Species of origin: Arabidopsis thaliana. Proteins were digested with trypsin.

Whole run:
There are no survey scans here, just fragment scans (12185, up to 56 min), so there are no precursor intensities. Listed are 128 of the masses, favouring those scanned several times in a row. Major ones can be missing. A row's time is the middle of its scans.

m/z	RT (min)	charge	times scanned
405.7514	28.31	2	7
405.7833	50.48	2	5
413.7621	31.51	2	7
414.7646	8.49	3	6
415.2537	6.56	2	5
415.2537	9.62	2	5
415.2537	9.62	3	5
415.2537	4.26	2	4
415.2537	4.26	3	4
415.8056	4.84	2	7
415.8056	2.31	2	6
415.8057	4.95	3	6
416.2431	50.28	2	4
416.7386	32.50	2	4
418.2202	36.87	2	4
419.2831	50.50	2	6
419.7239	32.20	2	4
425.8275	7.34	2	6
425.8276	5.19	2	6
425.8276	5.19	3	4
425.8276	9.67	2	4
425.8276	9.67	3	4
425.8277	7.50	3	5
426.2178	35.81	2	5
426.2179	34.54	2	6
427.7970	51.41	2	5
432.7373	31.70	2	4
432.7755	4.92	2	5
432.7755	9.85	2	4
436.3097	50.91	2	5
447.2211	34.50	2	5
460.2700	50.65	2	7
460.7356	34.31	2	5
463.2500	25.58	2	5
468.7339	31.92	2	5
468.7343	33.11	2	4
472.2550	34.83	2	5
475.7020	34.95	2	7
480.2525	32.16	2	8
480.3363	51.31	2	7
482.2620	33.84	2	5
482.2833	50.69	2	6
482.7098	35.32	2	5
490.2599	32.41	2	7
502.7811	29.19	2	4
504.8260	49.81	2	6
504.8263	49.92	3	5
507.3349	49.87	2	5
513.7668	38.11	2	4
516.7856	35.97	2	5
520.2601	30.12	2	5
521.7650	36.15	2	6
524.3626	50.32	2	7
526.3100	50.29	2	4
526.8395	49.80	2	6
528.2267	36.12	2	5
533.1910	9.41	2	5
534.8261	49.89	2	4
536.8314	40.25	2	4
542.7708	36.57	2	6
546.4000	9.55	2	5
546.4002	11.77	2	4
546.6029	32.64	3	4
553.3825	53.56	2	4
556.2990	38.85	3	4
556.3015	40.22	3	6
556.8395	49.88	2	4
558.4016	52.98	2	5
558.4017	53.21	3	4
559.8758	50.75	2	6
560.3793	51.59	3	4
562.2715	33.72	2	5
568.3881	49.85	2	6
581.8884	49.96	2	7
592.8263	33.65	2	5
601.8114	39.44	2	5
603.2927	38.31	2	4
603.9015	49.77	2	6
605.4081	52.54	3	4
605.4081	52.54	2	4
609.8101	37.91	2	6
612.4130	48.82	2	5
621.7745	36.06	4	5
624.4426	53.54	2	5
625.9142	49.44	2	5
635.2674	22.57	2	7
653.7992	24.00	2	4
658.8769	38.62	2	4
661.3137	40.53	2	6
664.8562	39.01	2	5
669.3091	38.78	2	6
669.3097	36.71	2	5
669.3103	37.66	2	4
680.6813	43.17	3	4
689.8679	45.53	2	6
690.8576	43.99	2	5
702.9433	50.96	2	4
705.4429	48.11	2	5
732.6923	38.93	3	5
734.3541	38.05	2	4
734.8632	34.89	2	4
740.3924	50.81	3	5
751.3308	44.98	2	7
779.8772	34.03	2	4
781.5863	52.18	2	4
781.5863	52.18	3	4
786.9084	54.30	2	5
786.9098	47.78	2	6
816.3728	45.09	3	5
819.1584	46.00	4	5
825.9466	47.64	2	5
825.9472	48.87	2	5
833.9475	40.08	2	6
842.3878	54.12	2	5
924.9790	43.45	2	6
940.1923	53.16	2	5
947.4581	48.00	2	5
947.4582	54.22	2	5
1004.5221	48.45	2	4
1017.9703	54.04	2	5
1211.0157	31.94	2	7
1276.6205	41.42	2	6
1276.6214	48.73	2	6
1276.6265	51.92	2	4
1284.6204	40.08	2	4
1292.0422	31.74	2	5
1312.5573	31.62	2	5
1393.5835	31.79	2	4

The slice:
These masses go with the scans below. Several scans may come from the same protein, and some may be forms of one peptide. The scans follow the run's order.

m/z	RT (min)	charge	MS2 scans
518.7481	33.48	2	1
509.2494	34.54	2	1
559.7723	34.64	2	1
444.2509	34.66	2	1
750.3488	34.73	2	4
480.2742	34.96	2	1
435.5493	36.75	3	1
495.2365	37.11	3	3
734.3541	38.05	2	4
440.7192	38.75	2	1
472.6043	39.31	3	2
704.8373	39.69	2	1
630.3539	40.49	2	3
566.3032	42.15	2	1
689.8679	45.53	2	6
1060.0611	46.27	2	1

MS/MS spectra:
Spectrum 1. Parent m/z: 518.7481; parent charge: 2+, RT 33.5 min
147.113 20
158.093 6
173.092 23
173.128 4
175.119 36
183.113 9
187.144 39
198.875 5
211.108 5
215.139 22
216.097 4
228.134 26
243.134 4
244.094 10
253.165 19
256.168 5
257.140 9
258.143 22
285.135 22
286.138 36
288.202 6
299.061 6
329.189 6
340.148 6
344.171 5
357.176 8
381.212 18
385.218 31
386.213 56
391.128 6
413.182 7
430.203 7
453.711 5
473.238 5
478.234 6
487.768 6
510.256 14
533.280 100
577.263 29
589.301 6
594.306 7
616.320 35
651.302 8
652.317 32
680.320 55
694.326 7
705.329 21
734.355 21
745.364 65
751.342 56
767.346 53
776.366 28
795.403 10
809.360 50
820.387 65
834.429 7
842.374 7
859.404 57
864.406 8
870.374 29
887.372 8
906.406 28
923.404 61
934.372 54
Identified fragments: 173.09 y2 +PG; 329.19 y3 +R; 386.21 y4 +G; 533.28 y5 +F; 680.32 y6 +M[+15.9949]; 809.36 y7 +E; 923.40 y8 +N; 228.13 b2 +IN; 357.18 b3 +E; 864.41 b7; 616.32 y6-CH4SO; 745.36 y7-CH4SO; 859.40 y8-CH4SO; 211.11 b2-NH3; 340.15 b3-NH3; 391.13 int(NEM[+15.9949])
Proposed peptide: INEM[+15.9949]FGRPG - almost certain, 99%
Protein: Alpha,alpha-trehalose-phosphate synthase [UDP-forming] 5 (TPS5, O23617)

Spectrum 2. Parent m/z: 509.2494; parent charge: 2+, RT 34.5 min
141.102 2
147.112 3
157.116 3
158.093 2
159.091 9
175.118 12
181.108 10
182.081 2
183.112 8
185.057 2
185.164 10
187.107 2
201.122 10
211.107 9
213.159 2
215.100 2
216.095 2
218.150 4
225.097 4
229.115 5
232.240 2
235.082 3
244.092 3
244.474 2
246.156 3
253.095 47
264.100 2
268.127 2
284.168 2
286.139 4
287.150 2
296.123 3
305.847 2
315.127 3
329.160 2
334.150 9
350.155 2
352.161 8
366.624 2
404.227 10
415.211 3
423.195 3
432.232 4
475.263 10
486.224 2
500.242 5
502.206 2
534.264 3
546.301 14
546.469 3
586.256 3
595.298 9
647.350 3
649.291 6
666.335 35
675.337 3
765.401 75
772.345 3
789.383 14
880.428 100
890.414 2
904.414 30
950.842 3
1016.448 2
Identified fragments: 175.12 y1 +R; 246.16 y2 +A; 432.23 y3 +W; 595.30 y4 +Y; 666.34 y5 +A; 765.40 y6 +V; 880.43 y7 +D; 253.10 b2 +HD; 352.16 b3 +V; 423.20 b4 +A; 586.26 b5 +Y; 772.35 b6 +W; 158.09 y1-NH3; 415.21 y3-NH3; 235.08 b2-H2O; 334.15 b3-H2O; 225.10 a2; 500.24 precursor-H2O(2+); 187.11 int(DV-CO); 215.10 int(DV); 286.14 int(DVA); 159.09 imm. W
Proposed peptide: HDVAYWAR - almost certain, 99%
Protein: Alpha,alpha-trehalose-phosphate synthase [UDP-forming] 5 (TPS5, O23617)

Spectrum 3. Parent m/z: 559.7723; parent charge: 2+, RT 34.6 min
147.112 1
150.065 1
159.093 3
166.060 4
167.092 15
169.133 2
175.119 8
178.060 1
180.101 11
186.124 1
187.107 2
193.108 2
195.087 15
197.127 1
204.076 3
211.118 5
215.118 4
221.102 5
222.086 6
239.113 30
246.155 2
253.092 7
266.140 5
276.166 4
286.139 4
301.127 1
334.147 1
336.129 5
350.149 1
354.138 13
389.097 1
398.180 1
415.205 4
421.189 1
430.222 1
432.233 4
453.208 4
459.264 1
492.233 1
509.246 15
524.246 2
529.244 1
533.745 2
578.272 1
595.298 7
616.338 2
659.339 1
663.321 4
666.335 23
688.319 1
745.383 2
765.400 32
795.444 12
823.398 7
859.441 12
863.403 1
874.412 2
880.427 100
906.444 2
Against scan 2, this peptide measures about 101.05 Da heavier. Shared peaks include scan 2's y1, y2, y3, y4, y5, y6 and y7. Shifted by that mass: scan 2's b2 to 354.14 (b3 here), b3 to 453.21 (b4 here), b4 to 524.25 (b5 here).
Identified fragments: 175.12 y1 +R; 246.16 y2 +A; 432.23 y3 +W; 595.30 y4 +Y; 666.34 y5 +A; 765.40 y6 +V; 880.43 y7 +D; 509.25 y8(2+) +H; 239.11 b2 +TH; 354.14 b3 +D; 453.21 b4 +V; 524.25 b5 +A; 415.21 y3-NH3; 578.27 y4-NH3; 863.40 y7-NH3; 221.10 b2-H2O; 336.13 b3-H2O; 211.12 a2; 253.09 int(HD); 286.14 int(DVA); 350.15 int(YW); 421.19 int(AYW); 159.09 imm. W
Proposed peptide: THDVAYWAR - almost certain, 99%
Protein: Alpha,alpha-trehalose-phosphate synthase [UDP-forming] 5 (TPS5, O23617)

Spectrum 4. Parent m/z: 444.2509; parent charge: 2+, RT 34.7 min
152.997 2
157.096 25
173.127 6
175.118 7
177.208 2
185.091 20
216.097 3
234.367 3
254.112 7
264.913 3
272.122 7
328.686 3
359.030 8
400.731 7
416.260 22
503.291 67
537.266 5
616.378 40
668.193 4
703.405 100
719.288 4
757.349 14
Identified fragments: 175.12 y1 +R; 416.26 y4 +GAI; 503.29 y5 +S; 616.38 y6 +L; 703.41 y7 +S; 400.73 y8(2+) +P; 185.09 b2 +SP; 272.12 b3 +S; 254.11 b3-H2O; 157.10 a2; 216.10 int(SGA)
Proposed peptide: SPSLSGAIR - almost certain, 99%
Protein: Alpha,alpha-trehalose-phosphate synthase [UDP-forming] 5 (TPS5, O23617) (or a close relative)

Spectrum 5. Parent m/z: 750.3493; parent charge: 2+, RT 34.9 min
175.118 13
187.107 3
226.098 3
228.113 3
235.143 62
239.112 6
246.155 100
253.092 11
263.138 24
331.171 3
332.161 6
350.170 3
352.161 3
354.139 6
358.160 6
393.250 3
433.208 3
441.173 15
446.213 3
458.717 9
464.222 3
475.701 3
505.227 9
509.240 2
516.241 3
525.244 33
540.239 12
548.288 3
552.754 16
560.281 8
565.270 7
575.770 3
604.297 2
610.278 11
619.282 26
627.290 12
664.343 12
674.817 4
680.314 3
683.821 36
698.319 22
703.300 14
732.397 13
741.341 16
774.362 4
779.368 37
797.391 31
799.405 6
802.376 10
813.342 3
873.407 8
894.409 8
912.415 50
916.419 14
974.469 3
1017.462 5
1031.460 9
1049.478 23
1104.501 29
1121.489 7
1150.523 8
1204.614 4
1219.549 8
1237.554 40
Identified fragments: 175.12 y1 +R; 246.16 y2 +A; 464.22 y3 +W[+31.9898]; 627.29 y4 +Y; 698.32 y5 +A; 797.39 y6 +V; 912.42 y7 +D; 1049.48 y8 +H; 525.24 y8(2+); 1150.52 y9 +T; 575.77 y9(2+); 1237.55 y10 +S; 619.28 y10(2+); 263.14 b2 +YV; 350.17 b3 +S; 703.30 b6 +THD; 802.38 b7 +V; 873.41 b8 +A; 446.21 y3-H2O; 894.41 y7-H2O; 1031.46 y8-H2O; 516.24 y8-H2O(2+); 1219.55 y10-H2O; 610.28 y10-H2O(2+); 332.16 b3-H2O; 433.21 b4-H2O; 235.14 a2; 741.34 precursor-H2O(2+); 187.11 int(VS); 239.11 int(TH); 253.09 int(HD); 352.16 int(HDV); 354.14 int(THD); 441.17 int(STHD)
Proposed peptide: YVSTHDVAYW[+31.9898]AR - highly likely, 90%
Protein: Alpha,alpha-trehalose-phosphate synthase [UDP-forming] 5 (TPS5, O23617)

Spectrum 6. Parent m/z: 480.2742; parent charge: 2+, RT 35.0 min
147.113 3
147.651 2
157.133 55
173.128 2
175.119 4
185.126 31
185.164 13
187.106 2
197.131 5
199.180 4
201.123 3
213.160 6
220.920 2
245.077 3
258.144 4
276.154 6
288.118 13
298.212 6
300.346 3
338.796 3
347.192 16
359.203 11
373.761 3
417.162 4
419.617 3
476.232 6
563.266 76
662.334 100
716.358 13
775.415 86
Identified fragments: 147.11 y1 +K; 276.15 y2 +E; 347.19 y3 +A; 476.23 y4 +E; 563.27 y5 +S; 662.33 y6 +V; 775.42 y7 +I; 185.13 b2 +AL; 298.21 b3 +I; 258.14 y2-H2O; 157.13 a2; 185.16 int(IV-CO); 187.11 int(VS); 213.16 int(IV); 288.12 int(SEA); 417.16 int(SEAE)
Proposed peptide: ALIVSEAEK - almost certain, 99%
Protein: Alpha,alpha-trehalose-phosphate synthase [UDP-forming] 5 (TPS5, O23617)

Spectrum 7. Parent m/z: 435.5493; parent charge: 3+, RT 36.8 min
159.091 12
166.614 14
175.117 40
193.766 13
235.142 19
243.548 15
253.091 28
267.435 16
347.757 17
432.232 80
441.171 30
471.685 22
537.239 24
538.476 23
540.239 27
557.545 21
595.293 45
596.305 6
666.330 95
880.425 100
Relative to scan 3, this peptide measures about 186.10 Da heavier. The peaks in common include that scan's y1, y3, y4, y5 and y7. Moved by the same mass: that scan's b3 to 540.24 (b5 here).
Identified fragments: 175.12 y1 +R; 432.23 y3 +WA; 595.29 y4 +Y; 666.33 y5 +A; 880.43 y7 +DV; 540.24 b5; 253.09 int(HD); 441.17 int(STHD); 159.09 imm. W
Proposed peptide: VSTHDVAYWAR - almost certain, 99%
Protein: Alpha,alpha-trehalose-phosphate synthase [UDP-forming] 5 (TPS5, O23617)

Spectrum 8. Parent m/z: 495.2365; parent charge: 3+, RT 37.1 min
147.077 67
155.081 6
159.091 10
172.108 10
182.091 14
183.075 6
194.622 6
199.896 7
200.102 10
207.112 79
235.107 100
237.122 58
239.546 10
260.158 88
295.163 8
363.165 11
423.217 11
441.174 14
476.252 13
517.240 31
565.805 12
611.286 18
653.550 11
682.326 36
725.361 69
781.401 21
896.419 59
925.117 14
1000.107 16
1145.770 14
Identified fragments: 611.29 y4; 682.33 y5 +A; 781.40 y6 +V; 896.42 y7 +D; 517.24 y8(2+) +H; 159.09 imm. W
Proposed peptide: YVSTHDVAYWSR - highly likely, 85%; else none of these - less likely, 15%
Protein: Probable alpha,alpha-trehalose-phosphate synthase [UDP-forming] 7 (TPS7, Q9LMI0)

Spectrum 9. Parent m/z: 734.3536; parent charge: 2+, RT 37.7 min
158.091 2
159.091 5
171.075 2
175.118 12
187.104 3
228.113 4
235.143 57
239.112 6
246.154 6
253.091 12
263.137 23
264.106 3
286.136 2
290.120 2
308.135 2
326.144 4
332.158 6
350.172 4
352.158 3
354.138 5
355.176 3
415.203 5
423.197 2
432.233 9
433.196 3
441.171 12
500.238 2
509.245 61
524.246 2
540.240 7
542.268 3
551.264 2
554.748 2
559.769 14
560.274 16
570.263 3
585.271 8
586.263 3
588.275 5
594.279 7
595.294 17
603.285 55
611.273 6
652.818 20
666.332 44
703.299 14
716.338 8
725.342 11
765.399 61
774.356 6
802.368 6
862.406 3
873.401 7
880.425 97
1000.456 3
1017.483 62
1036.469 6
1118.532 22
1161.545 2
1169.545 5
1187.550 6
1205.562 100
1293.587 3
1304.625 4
Against scan 5, the neutral mass is about 31.99 Da lighter. Shared peaks include scan 5's b2, b3, b6, b7, b8, y1 and y2. Moved by the same mass: scan 5's y3 to 432.23, y4 to 595.29, y5 to 666.33, y6 to 765.40, y7 to 880.43.
Identified fragments: 175.12 y1 +R; 246.15 y2 +A; 432.23 y3 +W; 595.29 y4 +Y; 666.33 y5 +A; 765.40 y6 +V; 880.43 y7 +D; 1017.48 y8 +H; 509.25 y8(2+); 1118.53 y9 +T; 559.77 y9(2+); 1205.56 y10 +S; 603.29 y10(2+); 1304.63 y11 +V; 652.82 y11(2+); 263.14 b2 +YV; 350.17 b3 +S; 588.28 b5 +TH; 703.30 b6 +D; 802.37 b7 +V; 873.40 b8 +A; 1036.47 b9 +Y; 1293.59 b11 +WA; 158.09 y1-NH3; 415.20 y3-NH3; 1000.46 y8-NH3; 500.24 y8-H2O(2+); 1187.55 y10-H2O; 594.28 y10-H2O(2+); 332.16 b3-H2O; 570.26 b5-H2O; 235.14 a2; 725.34 precursor-H2O(2+); 239.11 int(TH); 253.09 int(HD); 286.14 int(DVA); 308.14 int(STH-H2O); 326.14 int(STH); 352.16 int(HDV); 354.14 int(THD); 423.20 int(HDVA); 441.17 int(STHD); 159.09 imm. W; 560.27 y9(2+) M+1
Proposed peptide: YVSTHDVAYWAR - almost certain, 99%
Protein: Alpha,alpha-trehalose-phosphate synthase [UDP-forming] 5 (TPS5, O23617)

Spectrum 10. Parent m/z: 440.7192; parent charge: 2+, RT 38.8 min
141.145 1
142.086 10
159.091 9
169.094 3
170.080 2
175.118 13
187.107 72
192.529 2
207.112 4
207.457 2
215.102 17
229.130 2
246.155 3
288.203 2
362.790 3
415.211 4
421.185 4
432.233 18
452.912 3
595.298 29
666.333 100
Against scan 2, this peptide measures about 137.06 Da lighter. Recurring here: that scan's y1, y2, y3, y4 and y5. Shifted by that mass: that scan's b3 to 215.10 (b2 here).
Identified fragments: 175.12 y1 +R; 246.16 y2 +A; 432.23 y3 +W; 595.30 y4 +Y; 666.33 y5 +A; 215.10 b2 +DV; 229.13 y2-NH3; 415.21 y3-NH3; 187.11 a2; 421.19 int(AYW); 159.09 imm. W
Proposed peptide: DVAYWAR - almost certain, 99%
Protein: Alpha,alpha-trehalose-phosphate synthase [UDP-forming] 5 (TPS5, O23617)

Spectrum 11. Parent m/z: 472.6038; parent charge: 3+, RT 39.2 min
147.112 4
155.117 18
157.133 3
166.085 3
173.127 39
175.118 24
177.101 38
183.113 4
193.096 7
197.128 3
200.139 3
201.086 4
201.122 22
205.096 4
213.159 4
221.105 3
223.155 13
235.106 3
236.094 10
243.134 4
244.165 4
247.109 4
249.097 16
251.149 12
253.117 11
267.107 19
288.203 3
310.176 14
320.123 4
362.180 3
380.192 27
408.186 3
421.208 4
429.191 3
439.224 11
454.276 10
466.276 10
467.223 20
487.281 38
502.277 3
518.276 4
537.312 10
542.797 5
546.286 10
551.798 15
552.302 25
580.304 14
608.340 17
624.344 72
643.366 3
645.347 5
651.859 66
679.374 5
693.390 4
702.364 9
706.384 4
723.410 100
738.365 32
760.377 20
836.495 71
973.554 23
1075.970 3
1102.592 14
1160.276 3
Identified fragments: 175.12 y1 +R; 466.28 y3 +YK; 537.31 y4 +A; 624.34 y5 +S; 723.41 y6 +V; 836.50 y7 +I; 973.55 y8 +H; 487.28 y8(2+); 1102.59 y9 +E; 551.80 y9(2+); 608.34 y10(2+) +I; 651.86 y11(2+) +S; 201.12 b2 +LS; 580.30 b5 +IEH; 693.39 b6 +I; 706.38 y6-NH3; 542.80 y9-H2O(2+); 183.11 b2-H2O; 173.13 a2; 213.16 int(IV); 223.16 int(HI-CO); 235.11 int(AY); 243.13 int(IE); 249.10 int(EH-H2O); 251.15 int(HI); 267.11 int(EH); 362.18 int(IEH-H2O); 380.19 int(IEH); 421.21 int(VSAY); 467.22 int(SIEH)
Proposed peptide: LSIEHIVSAYKR - almost certain, 99%
Protein: Alpha,alpha-trehalose-phosphate synthase [UDP-forming] 5 (TPS5, O23617)

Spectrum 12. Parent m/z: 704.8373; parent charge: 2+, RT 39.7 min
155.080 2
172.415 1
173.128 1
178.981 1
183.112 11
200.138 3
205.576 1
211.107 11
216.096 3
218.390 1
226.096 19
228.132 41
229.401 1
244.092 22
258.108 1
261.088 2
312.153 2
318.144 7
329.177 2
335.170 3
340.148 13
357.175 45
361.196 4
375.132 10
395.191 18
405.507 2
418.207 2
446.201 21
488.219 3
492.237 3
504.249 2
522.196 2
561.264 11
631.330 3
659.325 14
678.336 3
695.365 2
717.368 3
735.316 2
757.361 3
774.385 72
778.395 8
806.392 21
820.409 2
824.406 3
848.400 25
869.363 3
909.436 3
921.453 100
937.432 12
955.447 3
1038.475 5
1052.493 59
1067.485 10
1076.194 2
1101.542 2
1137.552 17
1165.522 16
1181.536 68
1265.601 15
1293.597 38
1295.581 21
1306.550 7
Compared with scan 1, the neutral mass is about 372.18 Da heavier. Shared peaks include that scan's b2 and b3. Shifted by that mass: scan 1's y6 to 1052.49 (y9 here), y7 to 1181.54 (y10 here), y8 to 1295.58 (y11 here).
Identified fragments: 561.26 y5; 717.37 y6 +R; 774.39 y7 +G; 921.45 y8 +F; 1052.49 y9 +M; 1181.54 y10 +E; 1295.58 y11 +N; 228.13 b2 +IN; 357.18 b3 +E; 488.22 b4 +M; 848.40 b7 +FGR; 1293.60 b11; 446.20 y4-H2O; 757.36 y7-NH3; 211.11 b2-NH3; 340.15 b3-NH3; 200.14 a2; 329.18 a3; 820.41 a7; 1265.60 a11; 155.08 int(PG); 216.10 int(NE-CO); 244.09 int(NE); 261.09 int(EM); 318.14 int(PGY); 361.20 int(FGR); 375.13 int(NEM); 492.24 int(MFGR); 522.20 int(NEMF)
Proposed peptide: INEMFGRPGYQP - almost certain, 99%
Protein: Alpha,alpha-trehalose-phosphate synthase [UDP-forming] 5 (TPS5, O23617)

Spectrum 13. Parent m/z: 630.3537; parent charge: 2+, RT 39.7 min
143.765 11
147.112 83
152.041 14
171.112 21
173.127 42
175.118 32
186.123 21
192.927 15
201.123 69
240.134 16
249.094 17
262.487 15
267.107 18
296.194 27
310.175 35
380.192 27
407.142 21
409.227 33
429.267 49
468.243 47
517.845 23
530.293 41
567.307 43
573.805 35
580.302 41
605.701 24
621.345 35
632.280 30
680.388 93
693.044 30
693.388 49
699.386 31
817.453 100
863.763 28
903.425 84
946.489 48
Against scan 11, this peptide measures about 156.10 Da lighter. Recurring here: scan 11's b2, b5 and b6. Shifted by that mass: that scan's y3 to 310.18 (y2 here), y5 to 468.24 (y4 here), y6 to 567.31 (y5 here), y7 to 680.39 (y6 here), y8 to 817.45 (y7 here).
Identified fragments: 147.11 y1 +K; 310.18 y2 +Y; 468.24 y4 +SA; 567.31 y5 +V; 680.39 y6 +I; 817.45 y7 +H; 409.23 y7(2+); 946.49 y8 +E; 530.29 y9(2+) +I; 573.81 y10(2+) +S; 201.12 b2 +LS; 580.30 b5 +IEH; 693.39 b6 +I; 296.19 b3-H2O; 173.13 a2; 621.35 precursor-H2O(2+); 249.09 int(EH-H2O); 267.11 int(EH); 380.19 int(IEH)
Proposed peptide: LSIEHIVSAYK - almost certain, 99%
Protein: Alpha,alpha-trehalose-phosphate synthase [UDP-forming] 5 (TPS5, O23617)

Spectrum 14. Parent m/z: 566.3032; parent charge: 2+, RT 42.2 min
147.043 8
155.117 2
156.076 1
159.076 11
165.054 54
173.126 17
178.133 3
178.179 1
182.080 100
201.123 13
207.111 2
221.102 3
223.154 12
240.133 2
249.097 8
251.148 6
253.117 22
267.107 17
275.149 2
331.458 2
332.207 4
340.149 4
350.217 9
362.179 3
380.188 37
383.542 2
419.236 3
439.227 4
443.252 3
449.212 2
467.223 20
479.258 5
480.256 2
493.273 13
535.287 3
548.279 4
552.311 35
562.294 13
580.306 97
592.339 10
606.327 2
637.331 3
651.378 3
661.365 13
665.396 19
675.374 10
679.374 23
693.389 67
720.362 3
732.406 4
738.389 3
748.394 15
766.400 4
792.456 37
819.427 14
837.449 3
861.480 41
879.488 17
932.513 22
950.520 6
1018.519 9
Compared with scan 13, this peptide measures about 128.10 Da lighter. The peaks in common include that scan's b2, b5 and b6. Shifted by that mass: scan 13's y2 to 182.08 (y1 here), y4 to 340.15 (y3 here).
Identified fragments: 182.08 y1 +Y; 253.12 y2 +A; 340.15 y3 +S; 1018.52 y9; 201.12 b2 +LS; 443.25 b4 +IE; 580.31 b5 +H; 693.39 b6 +I; 792.46 b7 +V; 879.49 b8 +S; 950.52 b9 +A; 562.29 b5-H2O; 675.37 b6-H2O; 861.48 b8-H2O; 932.51 b9-H2O; 173.13 a2; 552.31 a5; 665.40 a6; 159.08 int(SA); 223.15 int(HI-CO); 249.10 int(EH-H2O); 251.15 int(HI); 267.11 int(EH); 350.22 int(HIV); 362.18 int(IEH-H2O); 380.19 int(IEH); 467.22 int(SIEH); 479.26 int(EHIV); 493.27 int(IEHI)
Proposed peptide: LSIEHIVSAY - almost certain, 99%
Protein: Alpha,alpha-trehalose-phosphate synthase [UDP-forming] 5 (TPS5, O23617)

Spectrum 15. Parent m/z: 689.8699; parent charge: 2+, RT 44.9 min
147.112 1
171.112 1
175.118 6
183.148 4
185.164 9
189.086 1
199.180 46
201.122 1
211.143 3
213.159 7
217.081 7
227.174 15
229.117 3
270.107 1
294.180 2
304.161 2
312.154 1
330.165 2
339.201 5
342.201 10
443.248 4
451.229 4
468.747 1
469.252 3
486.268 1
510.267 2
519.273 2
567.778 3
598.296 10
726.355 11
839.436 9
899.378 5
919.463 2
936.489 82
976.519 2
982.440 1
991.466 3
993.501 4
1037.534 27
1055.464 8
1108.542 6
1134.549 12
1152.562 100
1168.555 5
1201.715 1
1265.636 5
Identified fragments: 175.12 y1 +R; 304.16 y2 +E; 451.23 y3 +F; 598.30 y4 +F; 726.36 y5 +Q; 839.44 y6 +L; 936.49 y7 +P; 468.75 y7(2+); 1037.53 y8 +T; 519.27 y8(2+); 1152.56 y9 +D; 1265.64 y10 +I; 227.17 b2 +LI; 342.20 b3 +D; 443.25 b4 +T; 919.46 y7-NH3; 510.27 y8-H2O(2+); 1134.55 y9-H2O; 567.78 y9-H2O(2+); 199.18 a2; 183.15 int(PL-CO); 189.09 int(DT-CO); 201.12 int(ID-CO); 211.14 int(PL); 217.08 int(DT); 229.12 int(ID); 312.15 int(IDT-H2O); 330.17 int(IDT); 339.20 int(PLQ); 486.27 int(PLQF)
Proposed peptide: LIDTPLQFFER - almost certain, 99%
Protein: Alpha,alpha-trehalose-phosphate synthase [UDP-forming] 5 (TPS5, O23617)

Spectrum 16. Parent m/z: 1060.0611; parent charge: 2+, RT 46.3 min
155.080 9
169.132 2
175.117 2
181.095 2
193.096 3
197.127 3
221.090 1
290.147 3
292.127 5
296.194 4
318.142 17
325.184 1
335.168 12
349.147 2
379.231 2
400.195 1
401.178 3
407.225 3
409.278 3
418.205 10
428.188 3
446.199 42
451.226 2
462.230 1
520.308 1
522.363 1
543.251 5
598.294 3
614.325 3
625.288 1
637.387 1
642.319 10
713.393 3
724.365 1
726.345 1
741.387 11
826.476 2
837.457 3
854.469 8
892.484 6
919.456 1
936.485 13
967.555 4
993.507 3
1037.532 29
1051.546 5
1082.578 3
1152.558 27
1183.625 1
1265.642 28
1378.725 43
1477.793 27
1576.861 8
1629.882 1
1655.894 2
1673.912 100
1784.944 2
Against scan 15, the neutral mass is about 740.38 Da heavier. Shared peaks include that scan's y1, y3, y4, y5, y7, y8, y9 and y10. Shifted by that mass: scan 15's b2 to 967.56 (b9 here), b3 to 1082.58 (b10 here), b4 to 1183.63 (b11 here).
Identified fragments: 175.12 y1 +R; 451.23 y3 +FE; 598.29 y4 +F; 726.35 y5 +Q; 936.49 y7 +PL; 1037.53 y8 +T; 1152.56 y9 +D; 1265.64 y10 +I; 1378.73 y11 +L; 1477.79 y12 +V; 1576.86 y13 +V; 1673.91 y14 +P; 837.46 y14(2+); 155.08 b2 +PG; 318.14 b3 +Y; 446.20 b4 +Q; 543.25 b5 +P; 642.32 b6 +V; 741.39 b7 +V; 854.47 b8 +L; 967.56 b9 +I; 1082.58 b10 +D; 1183.63 b11 +T; 919.46 y7-NH3; 1655.89 y14-H2O; 1784.94 y15-NH3; 892.48 y15-H2O(2+); 428.19 b4-H2O; 625.29 b6-NH3; 724.37 b7-NH3; 290.15 a3; 418.21 a4; 614.33 a6; 713.39 a7; 826.48 a8; 1051.55 precursor-NH3(2+); 169.13 int(PV-CO); 193.10 int(GY-CO); 197.13 int(PV); 221.09 int(GY); 292.13 int(YQ); 296.19 int(PVV); 325.18 int(QPV); 349.15 int(GYQ); 409.28 int(PVVL); 522.36 int(PVVLI); 637.39 int(PVVLID)
Proposed peptide: PGYQPVVLIDTPLQFFER - almost certain, 99%
Protein: Alpha,alpha-trehalose-phosphate synthase [UDP-forming] 5 (TPS5, O23617)

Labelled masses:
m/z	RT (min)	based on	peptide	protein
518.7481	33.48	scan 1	INEM[+15.9949]FGRPG	TPS5
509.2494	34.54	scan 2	HDVAYWAR	TPS5
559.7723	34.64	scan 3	THDVAYWAR	TPS5
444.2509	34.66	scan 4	SPSLSGAIR	TPS5 (or a close relative)
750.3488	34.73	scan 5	YVSTHDVAYW[+31.9898]AR	TPS5
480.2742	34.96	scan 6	ALIVSEAEK	TPS5
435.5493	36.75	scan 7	VSTHDVAYWAR	TPS5
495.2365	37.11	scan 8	YVSTHDVAYWSR	TPS7
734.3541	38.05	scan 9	YVSTHDVAYWAR	TPS5
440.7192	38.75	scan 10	DVAYWAR	TPS5
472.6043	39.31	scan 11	LSIEHIVSAYKR	TPS5
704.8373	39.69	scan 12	INEMFGRPGYQP	TPS5
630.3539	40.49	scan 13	LSIEHIVSAYK	TPS5
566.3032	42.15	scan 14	LSIEHIVSAY	TPS5
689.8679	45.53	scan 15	LIDTPLQFFER	TPS5
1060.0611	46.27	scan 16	PGYQPVVLIDTPLQFFER	TPS5

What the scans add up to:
- Scans 1, 2, 3, 4, 5, 6, 7, 9, 10, 11, 12, 13, 14, 15 and 16: 14 peptides of Alpha,alpha-trehalose-phosphate synthase [UDP-forming] 5 (TPS5, O23617). These scans cover residues 400-424, 485-493, 509-517, 527-538 and 577-588 of its 862 residues. 1 of the peptides could also come from a close relative.